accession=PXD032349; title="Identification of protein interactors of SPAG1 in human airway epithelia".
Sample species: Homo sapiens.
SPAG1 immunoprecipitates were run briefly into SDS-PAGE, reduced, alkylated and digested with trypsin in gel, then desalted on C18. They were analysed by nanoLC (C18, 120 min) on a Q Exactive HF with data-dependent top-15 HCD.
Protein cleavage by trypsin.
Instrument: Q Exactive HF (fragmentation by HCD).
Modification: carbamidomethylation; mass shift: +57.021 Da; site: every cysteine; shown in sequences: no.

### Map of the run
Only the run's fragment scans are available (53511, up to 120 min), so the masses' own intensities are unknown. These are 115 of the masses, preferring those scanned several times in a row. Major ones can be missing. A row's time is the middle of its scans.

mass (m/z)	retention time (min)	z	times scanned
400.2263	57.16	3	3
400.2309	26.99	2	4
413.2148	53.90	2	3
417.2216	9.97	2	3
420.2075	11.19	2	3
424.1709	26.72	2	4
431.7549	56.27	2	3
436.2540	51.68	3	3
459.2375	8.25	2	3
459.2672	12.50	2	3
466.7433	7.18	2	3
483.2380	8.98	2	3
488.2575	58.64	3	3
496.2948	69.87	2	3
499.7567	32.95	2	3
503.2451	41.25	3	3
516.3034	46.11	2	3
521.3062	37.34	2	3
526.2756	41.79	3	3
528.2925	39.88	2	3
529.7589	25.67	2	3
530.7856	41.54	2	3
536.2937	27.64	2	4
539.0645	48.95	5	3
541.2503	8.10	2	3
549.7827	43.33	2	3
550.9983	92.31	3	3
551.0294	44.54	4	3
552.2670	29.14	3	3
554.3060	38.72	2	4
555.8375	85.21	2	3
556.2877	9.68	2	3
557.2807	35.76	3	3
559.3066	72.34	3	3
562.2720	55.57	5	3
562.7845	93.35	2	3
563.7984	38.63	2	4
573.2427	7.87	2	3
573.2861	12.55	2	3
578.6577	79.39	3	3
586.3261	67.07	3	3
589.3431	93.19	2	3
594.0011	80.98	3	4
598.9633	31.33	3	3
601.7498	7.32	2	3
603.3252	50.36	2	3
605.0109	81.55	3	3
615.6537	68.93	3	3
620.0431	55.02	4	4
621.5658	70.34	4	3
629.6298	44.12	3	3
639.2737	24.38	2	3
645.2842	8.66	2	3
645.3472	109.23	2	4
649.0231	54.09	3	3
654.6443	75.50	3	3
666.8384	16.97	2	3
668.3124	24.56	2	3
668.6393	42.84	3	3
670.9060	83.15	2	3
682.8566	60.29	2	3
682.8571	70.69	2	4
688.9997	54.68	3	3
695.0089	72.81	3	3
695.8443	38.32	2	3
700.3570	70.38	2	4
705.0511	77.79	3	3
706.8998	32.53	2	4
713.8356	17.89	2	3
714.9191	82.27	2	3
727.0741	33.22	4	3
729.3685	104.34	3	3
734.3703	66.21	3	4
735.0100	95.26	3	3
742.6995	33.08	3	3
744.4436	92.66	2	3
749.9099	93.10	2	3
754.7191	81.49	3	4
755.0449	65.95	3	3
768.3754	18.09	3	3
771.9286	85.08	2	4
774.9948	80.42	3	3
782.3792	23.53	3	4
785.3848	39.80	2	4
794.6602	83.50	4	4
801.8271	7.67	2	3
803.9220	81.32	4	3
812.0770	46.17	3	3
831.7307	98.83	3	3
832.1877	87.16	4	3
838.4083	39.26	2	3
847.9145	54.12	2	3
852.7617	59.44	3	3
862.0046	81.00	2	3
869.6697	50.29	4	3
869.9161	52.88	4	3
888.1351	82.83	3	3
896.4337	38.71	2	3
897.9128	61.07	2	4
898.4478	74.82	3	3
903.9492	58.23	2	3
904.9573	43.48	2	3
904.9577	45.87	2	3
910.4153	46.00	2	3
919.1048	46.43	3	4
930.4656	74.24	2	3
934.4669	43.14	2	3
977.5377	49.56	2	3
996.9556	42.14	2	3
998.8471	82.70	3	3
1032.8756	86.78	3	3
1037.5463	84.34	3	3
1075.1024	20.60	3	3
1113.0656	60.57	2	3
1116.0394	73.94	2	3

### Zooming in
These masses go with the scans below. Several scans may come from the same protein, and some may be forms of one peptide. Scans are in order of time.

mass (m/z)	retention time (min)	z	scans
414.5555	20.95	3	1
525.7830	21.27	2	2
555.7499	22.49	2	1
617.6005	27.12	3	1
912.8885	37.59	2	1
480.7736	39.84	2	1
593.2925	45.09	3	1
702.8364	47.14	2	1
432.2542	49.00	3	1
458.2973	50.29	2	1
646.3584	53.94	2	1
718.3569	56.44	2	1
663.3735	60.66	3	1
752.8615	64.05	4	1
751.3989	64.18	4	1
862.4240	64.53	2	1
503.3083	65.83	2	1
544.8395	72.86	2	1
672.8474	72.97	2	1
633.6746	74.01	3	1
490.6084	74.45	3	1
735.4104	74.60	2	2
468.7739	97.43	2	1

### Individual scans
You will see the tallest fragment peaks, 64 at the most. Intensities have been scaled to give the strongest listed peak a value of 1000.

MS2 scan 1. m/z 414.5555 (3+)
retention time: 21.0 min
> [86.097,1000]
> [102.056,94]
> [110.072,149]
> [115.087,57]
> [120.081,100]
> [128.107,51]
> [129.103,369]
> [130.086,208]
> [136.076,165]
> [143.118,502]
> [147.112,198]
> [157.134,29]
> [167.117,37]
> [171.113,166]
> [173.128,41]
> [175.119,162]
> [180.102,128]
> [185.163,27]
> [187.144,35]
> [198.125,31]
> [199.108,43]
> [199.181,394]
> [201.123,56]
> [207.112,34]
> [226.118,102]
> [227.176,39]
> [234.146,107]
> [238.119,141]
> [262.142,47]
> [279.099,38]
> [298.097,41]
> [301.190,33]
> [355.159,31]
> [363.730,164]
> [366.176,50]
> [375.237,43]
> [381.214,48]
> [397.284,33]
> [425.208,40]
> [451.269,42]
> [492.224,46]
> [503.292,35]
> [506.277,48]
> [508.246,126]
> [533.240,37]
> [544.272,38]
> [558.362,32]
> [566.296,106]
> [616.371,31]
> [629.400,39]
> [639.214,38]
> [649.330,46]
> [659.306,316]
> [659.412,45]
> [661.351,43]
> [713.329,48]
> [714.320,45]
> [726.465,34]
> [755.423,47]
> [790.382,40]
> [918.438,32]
Annotated peaks:
86.097,immonium L/I
102.056,immonium E
110.072,immonium H
129.103,y1-H2O
130.086,y1-NH3
136.076,immonium Y
147.112,y1
199.181,a2
227.176,b2
262.142,y2
425.208,y3
492.224,internal-PQEH
508.246,y8²⁺
790.382,y6
918.438,y7
Top candidate: LLPQEHVYDK (0.99)
From: BBSome complex member BBS5 (BBS5, Q8N3I7)

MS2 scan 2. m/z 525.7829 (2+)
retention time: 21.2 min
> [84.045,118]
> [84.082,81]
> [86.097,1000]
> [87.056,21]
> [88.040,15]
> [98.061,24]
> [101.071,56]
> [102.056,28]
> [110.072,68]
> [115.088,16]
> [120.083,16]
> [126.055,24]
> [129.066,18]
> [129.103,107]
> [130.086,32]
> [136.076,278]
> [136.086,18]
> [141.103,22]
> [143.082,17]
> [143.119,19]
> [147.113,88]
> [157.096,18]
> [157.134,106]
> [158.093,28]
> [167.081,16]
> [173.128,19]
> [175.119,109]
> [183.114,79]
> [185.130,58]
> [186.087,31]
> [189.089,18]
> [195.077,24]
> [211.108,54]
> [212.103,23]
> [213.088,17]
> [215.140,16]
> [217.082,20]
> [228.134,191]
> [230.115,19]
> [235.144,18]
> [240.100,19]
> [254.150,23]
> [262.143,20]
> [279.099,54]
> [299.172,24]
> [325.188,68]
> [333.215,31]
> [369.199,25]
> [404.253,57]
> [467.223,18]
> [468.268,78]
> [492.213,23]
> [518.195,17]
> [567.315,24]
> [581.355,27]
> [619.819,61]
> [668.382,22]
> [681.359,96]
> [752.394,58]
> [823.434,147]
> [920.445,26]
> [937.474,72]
Annotated peaks:
84.082,immonium K-NH3
86.097,immonium L/I
87.056,immonium N
115.088,internal-AA-CO
129.103,y1-H2O
130.086,y1-NH3
136.076,immonium Y
143.082,internal-AA
147.113,y1
158.093,internal-NA-CO
186.087,internal-NA
211.108,b2-NH3
228.134,b2
299.172,b3
333.215,y3
404.253,y4
467.223,b5-NH3
567.315,y5
681.359,y6
752.394,y7
823.434,y8
920.445,y9-NH3
937.474,y9
Top candidate: INAANYASVK (0.99)
From: Putative protein-lysine deacylase ABHD14B (ABHD14B, Q96IU4)

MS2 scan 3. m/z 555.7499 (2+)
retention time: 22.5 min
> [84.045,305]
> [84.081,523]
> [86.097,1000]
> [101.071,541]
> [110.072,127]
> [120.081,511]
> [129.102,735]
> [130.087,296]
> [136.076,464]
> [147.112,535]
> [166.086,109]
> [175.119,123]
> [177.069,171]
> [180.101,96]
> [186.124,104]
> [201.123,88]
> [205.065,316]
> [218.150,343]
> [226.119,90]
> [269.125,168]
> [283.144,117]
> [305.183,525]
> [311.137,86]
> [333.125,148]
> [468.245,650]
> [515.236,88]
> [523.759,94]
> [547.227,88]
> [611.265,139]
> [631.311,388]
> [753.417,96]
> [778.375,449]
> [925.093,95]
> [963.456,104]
Annotated peaks:
84.045,immonium Q-NH3
84.081,immonium K-NH3
101.071,immonium Q
120.081,immonium F
129.102,y1-H2O
130.087,y1-NH3
136.076,immonium Y
147.112,y1
177.069,a2
201.123,y2-NH3
205.065,b2
218.150,y2
269.125,b3-CH4SO
283.144,internal-FY-CO
305.183,y3
311.137,internal-FY
333.125,b3
468.245,y4
547.227,p-NH3²⁺
631.311,y5
778.375,y6
963.456,y8
Top candidate: M(ox)GQFYYSAK (0.99)
From: Intraflagellar transport protein 56 (IFT56, A0AVF1)

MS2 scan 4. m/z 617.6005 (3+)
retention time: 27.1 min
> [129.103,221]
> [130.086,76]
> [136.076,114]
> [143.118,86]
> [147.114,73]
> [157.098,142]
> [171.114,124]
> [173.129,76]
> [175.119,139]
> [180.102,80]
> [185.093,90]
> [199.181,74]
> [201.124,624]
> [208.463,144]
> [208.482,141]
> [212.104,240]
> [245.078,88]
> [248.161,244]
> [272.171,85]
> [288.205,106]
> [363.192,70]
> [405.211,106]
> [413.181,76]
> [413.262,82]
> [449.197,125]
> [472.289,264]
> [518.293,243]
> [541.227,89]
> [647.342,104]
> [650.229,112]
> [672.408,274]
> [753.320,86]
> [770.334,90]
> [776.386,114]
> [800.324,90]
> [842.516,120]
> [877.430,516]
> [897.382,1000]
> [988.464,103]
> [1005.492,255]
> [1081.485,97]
Annotated peaks:
129.103,y1-H2O
130.086,y1-NH3
136.076,immonium Y
147.114,y1
212.104,internal-PGG
245.078,b2
248.161,y2
363.192,y3
413.181,internal-NSPN
449.197,y8²⁺
541.227,y10²⁺
650.229,internal-PGGCYD
753.320,b7-NH3
770.334,b7
800.324,y7
897.382,y8
Top candidate: EDLNSPNPSPGGCYDTK (0.90)
From: Phospholipase B-like 1 (PLBD1, Q6P4A8)
Probably co-isolated: DIQTEEIETR/2 at m/z 617.30, with y1 175.119, y3 405.211, y4 518.293, y5 647.342, y6 776.386, y7 877.430, y8 1005.492

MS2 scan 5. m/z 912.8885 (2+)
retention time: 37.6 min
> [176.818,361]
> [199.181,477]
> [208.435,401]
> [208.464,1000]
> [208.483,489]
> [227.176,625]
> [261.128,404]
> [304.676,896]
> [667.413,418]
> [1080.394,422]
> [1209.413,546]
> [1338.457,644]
Annotated peaks:
199.181,a2
227.176,b2
261.128,internal-LM(ox)
1080.394,y8
1209.413,y9
1338.457,y10
Top candidate: LLLM(ox)EEDQEEDECR (0.90)
From: Tetratricopeptide repeat protein 12 (TTC12, Q9H892)

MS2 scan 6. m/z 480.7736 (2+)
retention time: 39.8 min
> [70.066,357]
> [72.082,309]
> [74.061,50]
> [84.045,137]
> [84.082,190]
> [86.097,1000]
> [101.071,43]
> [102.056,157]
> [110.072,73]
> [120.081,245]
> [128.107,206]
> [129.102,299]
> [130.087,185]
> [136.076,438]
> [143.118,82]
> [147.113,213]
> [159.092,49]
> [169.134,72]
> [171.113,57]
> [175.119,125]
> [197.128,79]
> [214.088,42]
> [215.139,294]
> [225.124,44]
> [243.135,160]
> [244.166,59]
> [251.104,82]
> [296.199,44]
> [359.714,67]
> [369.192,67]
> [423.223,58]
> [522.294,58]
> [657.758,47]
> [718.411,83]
Annotated peaks:
70.066,immonium P
72.082,immonium V
84.045,immonium E-H2O
84.082,immonium K-NH3
86.097,immonium L/I
102.056,immonium E
120.081,immonium F
129.102,y1-H2O
130.087,y1-NH3
147.113,y1
169.134,internal-PV-CO
197.128,internal-PV
215.139,a2
225.124,b2-H2O
243.135,b2
296.199,internal-PVV
359.714,y6²⁺
423.223,y3
522.294,y4
718.411,y6
Top candidate: LEPVVFEK (0.60)
From: Stromal membrane-associated protein 2 (SMAP2, Q8WU79), if the peptide is right

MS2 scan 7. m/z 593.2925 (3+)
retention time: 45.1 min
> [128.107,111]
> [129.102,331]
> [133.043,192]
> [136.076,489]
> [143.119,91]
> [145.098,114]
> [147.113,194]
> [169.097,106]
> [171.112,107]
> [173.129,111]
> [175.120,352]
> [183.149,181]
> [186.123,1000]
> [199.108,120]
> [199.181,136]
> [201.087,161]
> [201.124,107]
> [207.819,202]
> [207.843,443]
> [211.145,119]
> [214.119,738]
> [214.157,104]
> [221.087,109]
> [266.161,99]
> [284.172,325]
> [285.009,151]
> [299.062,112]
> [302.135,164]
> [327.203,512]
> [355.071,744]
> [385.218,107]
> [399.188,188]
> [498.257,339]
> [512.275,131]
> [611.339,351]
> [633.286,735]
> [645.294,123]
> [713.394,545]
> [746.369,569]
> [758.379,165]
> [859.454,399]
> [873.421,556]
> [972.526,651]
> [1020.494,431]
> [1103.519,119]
Annotated peaks:
129.102,y1-H2O
133.043,immonium C(cam)
147.113,y1
183.149,a2
211.145,b2
266.161,y2-H2O
284.172,y2
302.135,internal-TAE
385.218,y3
399.188,internal-PTAE
498.257,internal-PTAEV
512.275,b5
611.339,b6
645.294,internal-PTAEVM(ox)
713.394,y6
758.379,b7
873.421,y7
1020.494,y8
Top candidate: LPTAEVM(ox)FCTLNTHK (0.99)
From: PDZ domain-containing protein GIPC1 (GIPC1, O14908)

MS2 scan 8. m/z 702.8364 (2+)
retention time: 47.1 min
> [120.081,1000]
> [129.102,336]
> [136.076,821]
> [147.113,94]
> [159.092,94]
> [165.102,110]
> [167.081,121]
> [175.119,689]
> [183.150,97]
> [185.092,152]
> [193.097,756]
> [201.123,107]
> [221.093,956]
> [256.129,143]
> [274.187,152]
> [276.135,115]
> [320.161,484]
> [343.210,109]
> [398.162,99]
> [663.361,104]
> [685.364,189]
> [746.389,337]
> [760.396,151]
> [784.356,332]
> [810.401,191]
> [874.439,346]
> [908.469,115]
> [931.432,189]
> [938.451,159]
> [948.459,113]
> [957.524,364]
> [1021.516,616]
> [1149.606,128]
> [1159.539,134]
Annotated peaks:
120.081,immonium F
136.076,immonium Y
175.119,y1
193.097,a2
221.093,b2
274.187,y2
276.135,internal-FQ
320.161,b3
663.361,y5
746.389,y6-CH4SO
810.401,y6
938.451,y7
1021.516,y8-CH4SO
Top candidate: GYVFQM(ox)EM(ox)IVR (0.99)
From: Dolichol-phosphate mannosyltransferase subunit 1 (DPM1, O60762)

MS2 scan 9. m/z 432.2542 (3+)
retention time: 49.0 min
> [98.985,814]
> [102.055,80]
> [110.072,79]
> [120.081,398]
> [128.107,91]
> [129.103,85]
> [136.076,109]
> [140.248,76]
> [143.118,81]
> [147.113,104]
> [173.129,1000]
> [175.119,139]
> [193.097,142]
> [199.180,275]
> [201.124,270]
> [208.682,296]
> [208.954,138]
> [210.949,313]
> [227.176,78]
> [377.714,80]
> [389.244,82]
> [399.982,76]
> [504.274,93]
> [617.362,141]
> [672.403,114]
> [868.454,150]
Annotated peaks:
110.072,immonium H
173.129,a2
175.119,y1
201.124,b2
377.714,y6²⁺
504.274,y4
617.362,y5
Top candidate: SLIINHLDLTR (0.99)
From: Tetratricopeptide repeat protein 12 (TTC12, Q9H892)

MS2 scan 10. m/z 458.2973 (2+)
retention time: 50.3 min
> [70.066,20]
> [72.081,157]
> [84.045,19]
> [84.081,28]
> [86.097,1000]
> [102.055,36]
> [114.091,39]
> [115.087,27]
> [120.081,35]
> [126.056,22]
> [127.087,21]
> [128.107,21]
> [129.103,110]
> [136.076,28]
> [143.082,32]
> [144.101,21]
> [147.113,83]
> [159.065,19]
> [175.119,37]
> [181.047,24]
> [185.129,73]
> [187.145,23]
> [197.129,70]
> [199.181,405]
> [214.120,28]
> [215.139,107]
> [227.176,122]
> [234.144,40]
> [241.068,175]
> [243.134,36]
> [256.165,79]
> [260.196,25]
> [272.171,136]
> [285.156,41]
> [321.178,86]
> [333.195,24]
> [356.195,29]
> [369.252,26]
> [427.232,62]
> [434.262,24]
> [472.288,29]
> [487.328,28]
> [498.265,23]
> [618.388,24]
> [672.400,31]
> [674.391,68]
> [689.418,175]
Annotated peaks:
84.081,immonium K-NH3
86.097,immonium L/I
115.087,internal-AA-CO
129.103,y1-H2O
143.082,internal-AA
147.113,y1
185.129,internal-LA
199.181,a2
227.176,b2
234.144,y2
256.165,internal-LAA
321.178,y3
369.252,b4
434.262,y4
618.388,y6
672.400,y7-NH3
689.418,y7
Top candidate: LLAALLSSK (0.99)
From: Tetratricopeptide repeat protein 12 (TTC12, Q9H892)

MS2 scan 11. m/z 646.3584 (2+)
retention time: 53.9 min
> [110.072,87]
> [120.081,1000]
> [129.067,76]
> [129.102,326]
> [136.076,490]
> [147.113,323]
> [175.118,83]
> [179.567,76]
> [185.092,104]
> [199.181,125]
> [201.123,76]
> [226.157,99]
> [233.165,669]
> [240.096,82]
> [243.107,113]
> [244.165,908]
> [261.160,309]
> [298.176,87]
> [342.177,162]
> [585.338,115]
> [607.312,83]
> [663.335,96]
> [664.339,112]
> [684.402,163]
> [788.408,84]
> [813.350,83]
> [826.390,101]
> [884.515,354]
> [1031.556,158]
Annotated peaks:
120.081,immonium F
129.102,y1-H2O
147.113,y1
201.123,internal-SL
226.157,y2-H2O
233.165,a2
243.107,internal-NQ
244.165,y2
261.160,b2
342.177,internal-VNQ
585.338,y5
684.402,y6
884.515,y8
1031.556,y9
Top candidate: FLM(ox)SLVNQVPK (0.99)
From: Eukaryotic translation initiation factor 3 subunit F (EIF3F, O00303)

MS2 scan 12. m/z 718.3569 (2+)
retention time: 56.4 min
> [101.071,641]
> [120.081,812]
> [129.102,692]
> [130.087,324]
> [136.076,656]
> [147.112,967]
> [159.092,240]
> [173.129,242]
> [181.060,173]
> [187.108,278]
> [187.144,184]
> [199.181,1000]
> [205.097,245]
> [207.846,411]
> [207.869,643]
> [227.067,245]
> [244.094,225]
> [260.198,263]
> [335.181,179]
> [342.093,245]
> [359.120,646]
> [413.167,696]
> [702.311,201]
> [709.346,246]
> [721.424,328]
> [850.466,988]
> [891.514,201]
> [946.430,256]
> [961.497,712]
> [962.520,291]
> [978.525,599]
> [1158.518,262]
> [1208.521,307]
Annotated peaks:
101.071,a1
129.102,y1-H2O
130.087,y1-NH3
136.076,immonium Y
147.112,y1
227.067,b2-NH3
244.094,b2
260.198,y2
342.093,b3-NH3
359.120,b3
709.346,p-H2O²⁺
721.424,y6
850.466,y7
961.497,y8-NH3
978.525,y8
Top candidate: QDDVQEAYNLIK (0.99)
From: Intraflagellar transport protein 56 (IFT56, A0AVF1)

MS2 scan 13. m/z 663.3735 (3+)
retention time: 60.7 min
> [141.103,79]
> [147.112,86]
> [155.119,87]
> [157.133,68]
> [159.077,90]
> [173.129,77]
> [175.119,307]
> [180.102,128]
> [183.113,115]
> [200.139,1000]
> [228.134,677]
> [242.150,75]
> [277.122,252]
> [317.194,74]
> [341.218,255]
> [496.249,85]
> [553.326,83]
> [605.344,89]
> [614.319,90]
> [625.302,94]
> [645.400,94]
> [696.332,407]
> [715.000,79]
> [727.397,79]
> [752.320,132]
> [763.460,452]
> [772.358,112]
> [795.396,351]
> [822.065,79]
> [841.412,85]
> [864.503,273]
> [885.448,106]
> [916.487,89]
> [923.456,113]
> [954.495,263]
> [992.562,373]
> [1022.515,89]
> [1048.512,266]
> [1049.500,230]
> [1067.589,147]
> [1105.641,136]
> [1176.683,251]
Annotated peaks:
175.119,y1
200.139,a2
228.134,b2
242.150,internal-LQ
317.194,y3
341.218,b3
763.460,y7
795.396,b8-NH3
864.503,y8
992.562,y9
1105.641,y10
1176.683,y11
Top candidate: NLINATNAALQTPLHVAAR (0.99)
From: Serine/threonine-protein phosphatase 6 regulatory ankyrin repeat subunit A (ANKRD28, O15084)

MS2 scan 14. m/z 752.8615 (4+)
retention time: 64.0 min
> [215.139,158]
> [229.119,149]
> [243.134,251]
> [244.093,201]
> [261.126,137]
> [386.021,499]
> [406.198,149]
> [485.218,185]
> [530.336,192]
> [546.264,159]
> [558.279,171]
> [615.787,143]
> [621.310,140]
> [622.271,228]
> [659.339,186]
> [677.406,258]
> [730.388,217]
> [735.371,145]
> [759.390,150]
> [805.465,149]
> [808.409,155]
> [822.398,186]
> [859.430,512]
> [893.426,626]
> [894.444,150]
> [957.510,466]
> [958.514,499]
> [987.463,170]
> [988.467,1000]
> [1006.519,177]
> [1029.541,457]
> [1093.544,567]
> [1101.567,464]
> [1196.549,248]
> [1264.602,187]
Annotated peaks:
261.126,b2
485.218,y3
558.279,b9²⁺
615.787,b10²⁺
622.271,y4
659.339,y11-NH3²⁺
735.371,y5
822.398,y6
893.426,y7
987.463,b8
1006.519,y8
1029.541,y9-CH4SO
1093.544,y9
Top candidate: LM(ox)SFHQNLQDVTEDQLSLASIHYM(ox)R (0.90)
From: Intraflagellar transport protein 56 (IFT56, A0AVF1)

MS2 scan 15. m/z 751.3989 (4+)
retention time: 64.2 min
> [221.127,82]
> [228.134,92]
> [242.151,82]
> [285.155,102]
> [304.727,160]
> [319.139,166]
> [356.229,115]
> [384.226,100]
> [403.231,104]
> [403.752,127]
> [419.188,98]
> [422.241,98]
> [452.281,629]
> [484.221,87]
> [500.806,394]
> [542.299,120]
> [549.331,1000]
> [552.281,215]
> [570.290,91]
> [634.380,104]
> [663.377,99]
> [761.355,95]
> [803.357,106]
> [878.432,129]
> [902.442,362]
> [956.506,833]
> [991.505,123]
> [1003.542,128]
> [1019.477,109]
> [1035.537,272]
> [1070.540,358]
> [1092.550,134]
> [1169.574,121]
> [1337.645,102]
Annotated peaks:
228.134,b3
285.155,b4
356.229,a5
384.226,b5
403.752,y7²⁺
422.241,internal-PGPLG
452.281,y8²⁺
500.806,y9²⁺
549.331,y10²⁺
552.281,b7-H2O
570.290,b7
634.380,y12²⁺
991.505,b12
Top candidate: GGLGVGEPGPLGGGGSGGPQM(ox)GLPPPPPALRPR (0.90)
From: PDZ domain-containing protein GIPC1 (GIPC1, O14908)

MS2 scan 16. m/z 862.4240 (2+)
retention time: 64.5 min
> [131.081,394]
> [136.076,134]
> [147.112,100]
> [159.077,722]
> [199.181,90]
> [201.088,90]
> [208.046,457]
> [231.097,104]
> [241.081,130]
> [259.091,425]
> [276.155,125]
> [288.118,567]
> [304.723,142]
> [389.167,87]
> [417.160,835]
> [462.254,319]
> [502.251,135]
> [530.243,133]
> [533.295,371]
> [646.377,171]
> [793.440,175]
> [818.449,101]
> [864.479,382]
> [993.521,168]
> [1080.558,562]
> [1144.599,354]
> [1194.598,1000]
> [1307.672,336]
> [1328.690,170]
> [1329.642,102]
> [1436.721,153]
Annotated peaks:
131.081,a2
147.112,y1
159.077,b2
201.088,internal-AE
231.097,internal-EE-CO
241.081,internal-EE-H2O
259.091,internal-EE
276.155,y2
288.118,b3
389.167,a4
417.160,b4
462.254,y4
502.251,a5
530.243,b5
533.295,y5
646.377,y6
793.440,y7
864.479,y8
993.521,y9
1080.558,y10
1194.598,y11
1307.672,y12
1436.721,y13
Top candidate: SAEEINSEAFLASVEK (0.99)
From: Tetratricopeptide repeat protein 12 (TTC12, Q9H892)

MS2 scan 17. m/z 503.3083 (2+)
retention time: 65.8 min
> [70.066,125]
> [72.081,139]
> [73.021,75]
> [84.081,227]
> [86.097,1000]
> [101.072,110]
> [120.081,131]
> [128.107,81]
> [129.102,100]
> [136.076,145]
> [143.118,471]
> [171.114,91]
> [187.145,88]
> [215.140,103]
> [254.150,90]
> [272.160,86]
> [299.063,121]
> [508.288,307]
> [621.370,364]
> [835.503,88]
Annotated peaks:
86.097,immonium L/I
136.076,immonium Y
143.118,a2
171.114,b2
187.145,internal-IT-CO
215.140,internal-IT
254.150,b3-H2O
272.160,b3
508.288,y4
621.370,y5
835.503,y7
Top candidate: GITILGLYR (0.99)
From: Rho GTPase-activating protein 42 (ARHGAP42, A6NI28)

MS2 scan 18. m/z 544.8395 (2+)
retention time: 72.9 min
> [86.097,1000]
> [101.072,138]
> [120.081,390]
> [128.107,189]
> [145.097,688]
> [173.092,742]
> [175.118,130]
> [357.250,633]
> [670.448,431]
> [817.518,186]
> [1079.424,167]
Annotated peaks:
86.097,immonium L/I
120.081,immonium F
145.097,a2
173.092,b2
357.250,y3
670.448,y6
817.518,y7
Top candidate: TAVFLSLPLK (0.90)
From: Dynein axonemal assembly factor 4 (DNAAF4, Q8WXU2)

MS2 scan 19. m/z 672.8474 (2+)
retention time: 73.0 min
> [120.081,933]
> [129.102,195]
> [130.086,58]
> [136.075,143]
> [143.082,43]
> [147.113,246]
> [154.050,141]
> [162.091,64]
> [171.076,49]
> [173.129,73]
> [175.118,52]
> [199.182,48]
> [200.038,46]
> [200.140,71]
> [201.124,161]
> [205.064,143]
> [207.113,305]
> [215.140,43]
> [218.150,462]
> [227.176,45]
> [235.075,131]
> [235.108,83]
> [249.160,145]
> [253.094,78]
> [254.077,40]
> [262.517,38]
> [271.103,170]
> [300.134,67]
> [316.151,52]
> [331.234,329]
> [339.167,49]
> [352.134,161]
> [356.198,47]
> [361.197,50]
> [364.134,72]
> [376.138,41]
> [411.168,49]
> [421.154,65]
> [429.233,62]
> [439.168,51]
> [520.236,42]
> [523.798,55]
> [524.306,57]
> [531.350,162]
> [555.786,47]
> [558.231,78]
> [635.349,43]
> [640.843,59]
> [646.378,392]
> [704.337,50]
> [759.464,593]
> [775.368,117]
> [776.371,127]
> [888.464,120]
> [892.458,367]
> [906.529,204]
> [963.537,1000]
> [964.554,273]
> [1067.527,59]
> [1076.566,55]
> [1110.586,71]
Annotated peaks:
120.081,immonium F
129.102,y1-H2O
130.086,y1-NH3
147.113,y1
199.182,internal-II-CO
200.140,y2-H2O
201.124,y2-NH3
205.064,internal-M(ox)G
207.113,a2
218.150,y2
227.176,internal-II
235.075,internal-SM(ox)
235.108,b2
316.151,internal-IDS
331.234,y3
352.134,internal-M(ox)GF
364.134,b3-H2O
411.168,a4
421.154,b4-H2O
429.233,internal-IDSI
439.168,b4
531.350,y5
646.378,y6
759.464,y7
906.529,y8
963.537,y9
1110.586,y10
Top candidate: FSM(ox)GFIDSIIAK (0.99)
From: ATP-binding cassette sub-family D member 3 (ABCD3, P28288)

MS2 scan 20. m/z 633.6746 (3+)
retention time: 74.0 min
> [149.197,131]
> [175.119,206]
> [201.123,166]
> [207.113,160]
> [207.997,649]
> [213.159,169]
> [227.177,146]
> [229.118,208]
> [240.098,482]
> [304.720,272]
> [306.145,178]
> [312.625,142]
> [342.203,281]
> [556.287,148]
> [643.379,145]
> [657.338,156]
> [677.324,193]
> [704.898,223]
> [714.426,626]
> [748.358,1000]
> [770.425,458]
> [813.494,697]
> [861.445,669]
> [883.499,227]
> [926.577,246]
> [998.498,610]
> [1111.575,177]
Annotated peaks:
175.119,y1
227.177,internal-LL
240.098,b2-NH3
306.145,internal-SFA
556.287,y10²⁺
657.338,b6-H2O
677.324,y6
704.898,y13²⁺
748.358,y7
770.425,b7-H2O
861.445,y8
883.499,b8-H2O
998.498,y9
1111.575,y10
Top candidate: QQSFALLLHLAQTESGR (0.90)
From: Tetratricopeptide repeat protein 12 (TTC12, Q9H892)

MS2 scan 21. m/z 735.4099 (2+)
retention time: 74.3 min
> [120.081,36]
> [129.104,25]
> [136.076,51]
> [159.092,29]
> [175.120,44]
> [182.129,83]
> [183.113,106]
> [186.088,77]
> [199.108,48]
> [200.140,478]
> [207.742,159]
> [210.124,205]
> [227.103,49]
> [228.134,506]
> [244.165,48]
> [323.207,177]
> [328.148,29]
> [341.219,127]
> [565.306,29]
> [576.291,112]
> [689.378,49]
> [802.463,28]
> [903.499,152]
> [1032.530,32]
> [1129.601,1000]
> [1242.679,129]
Annotated peaks:
159.092,immonium W
175.120,y1
199.108,internal-PE-CO
200.140,a2
210.124,b2-H2O
227.103,internal-PE
228.134,b2
323.207,b3-H2O
328.148,internal-PET
341.219,b3
565.306,y9²⁺
576.291,y4
689.378,y5
802.463,y6
903.499,y7
1032.530,y8
1129.601,y9
1242.679,y10
Top candidate: QVIPETLLSWQR (0.99)
From: Phospholipase B-like 1 (PLBD1, Q6P4A8)

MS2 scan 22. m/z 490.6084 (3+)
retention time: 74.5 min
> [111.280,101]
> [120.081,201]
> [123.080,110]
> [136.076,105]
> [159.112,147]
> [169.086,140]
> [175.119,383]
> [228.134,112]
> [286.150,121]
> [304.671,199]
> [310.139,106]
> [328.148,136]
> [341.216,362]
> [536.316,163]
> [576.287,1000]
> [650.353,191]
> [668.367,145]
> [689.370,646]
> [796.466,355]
The same neutral mass as scan 21, at another charge and at about the same time. The peaks in common include scan 21's b2, b3, y1, y4 and y5.
Annotated peaks:
175.119,y1
228.134,b2
286.150,y2-NH3
310.139,internal-PET-H2O
328.148,internal-PET
341.216,b3
576.287,y4
650.353,b6-H2O
668.367,b6
689.370,y5
Top candidate: QVIPETLLSWQR (0.99)
From: Phospholipase B-like 1 (PLBD1, Q6P4A8)

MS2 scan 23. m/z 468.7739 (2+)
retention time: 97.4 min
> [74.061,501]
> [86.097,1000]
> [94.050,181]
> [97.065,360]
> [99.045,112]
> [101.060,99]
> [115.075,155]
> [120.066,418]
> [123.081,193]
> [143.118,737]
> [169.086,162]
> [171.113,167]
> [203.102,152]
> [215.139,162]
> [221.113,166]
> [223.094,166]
Annotated peaks:
74.061,immonium T
86.097,immonium L/I
120.066,y1
143.118,a2
171.113,b2
203.102,y2-H2O
215.139,internal-LT
221.113,y2
Top candidate: GLLTLFATT (0.90)
From: Dolichol-phosphate mannosyltransferase subunit 1 (DPM1, O60762)

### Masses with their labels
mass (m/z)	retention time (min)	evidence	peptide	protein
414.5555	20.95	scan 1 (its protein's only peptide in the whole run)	LLPQEHVYDK	BBS5 (rests on one peptide)
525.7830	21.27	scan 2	INAANYASVK	ABHD14B
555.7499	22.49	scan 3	M(ox)GQFYYSAK	IFT56
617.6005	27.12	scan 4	EDLNSPNPSPGGCYDTK	PLBD1
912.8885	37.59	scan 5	LLLM(ox)EEDQEEDECR	TTC12
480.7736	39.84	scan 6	LEPVVFEK (uncertain)	SMAP2, if the peptide is right
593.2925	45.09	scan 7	LPTAEVM(ox)FCTLNTHK	GIPC1
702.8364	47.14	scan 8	GYVFQM(ox)EM(ox)IVR	DPM1
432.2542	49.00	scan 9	SLIINHLDLTR	TTC12
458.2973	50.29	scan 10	LLAALLSSK	TTC12
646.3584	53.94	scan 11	FLM(ox)SLVNQVPK	EIF3F
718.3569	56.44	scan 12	QDDVQEAYNLIK	IFT56
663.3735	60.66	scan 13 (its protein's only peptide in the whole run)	NLINATNAALQTPLHVAAR	ANKRD28 (rests on one peptide)
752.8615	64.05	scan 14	LM(ox)SFHQNLQDVTEDQLSLASIHYM(ox)R	IFT56
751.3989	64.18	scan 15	GGLGVGEPGPLGGGGSGGPQM(ox)GLPPPPPALRPR	GIPC1
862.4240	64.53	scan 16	SAEEINSEAFLASVEK	TTC12
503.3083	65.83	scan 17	GITILGLYR	ARHGAP42
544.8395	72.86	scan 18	TAVFLSLPLK	DNAAF4
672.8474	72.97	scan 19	FSM(ox)GFIDSIIAK	ABCD3
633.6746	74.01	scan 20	QQSFALLLHLAQTESGR	TTC12
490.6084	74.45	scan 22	QVIPETLLSWQR	PLBD1
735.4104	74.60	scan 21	QVIPETLLSWQR	PLBD1
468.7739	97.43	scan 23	GLLTLFATT	DPM1

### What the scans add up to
- Scans 3, 12 and 14: 3 peptides of Intraflagellar transport protein 56 (IFT56, A0AVF1). These scans cover residues 140-164, 298-309 and 474-482 of its 554 residues.
- Scans 4, 21 and 22: 2 peptides of Phospholipase B-like 1 (PLBD1, Q6P4A8). These scans cover residues 314-325 and 477-493 of its 553 residues.
- Scans 5, 9, 10, 16 and 20: 5 peptides of Tetratricopeptide repeat protein 12 (TTC12, Q9H892). These scans cover residues 45-58, 75-90, 344-352 and 358-385 of its 705 residues.
- Scans 7 and 15: 2 peptides of PDZ domain-containing protein GIPC1 (GIPC1, O14908). These scans cover residues 25-57 and 92-106 of its 333 residues.
- Scans 8 and 23: 2 peptides of Dolichol-phosphate mannosyltransferase subunit 1 (DPM1, O60762). These scans cover residues 206-216 and 252-260 of its 260 residues.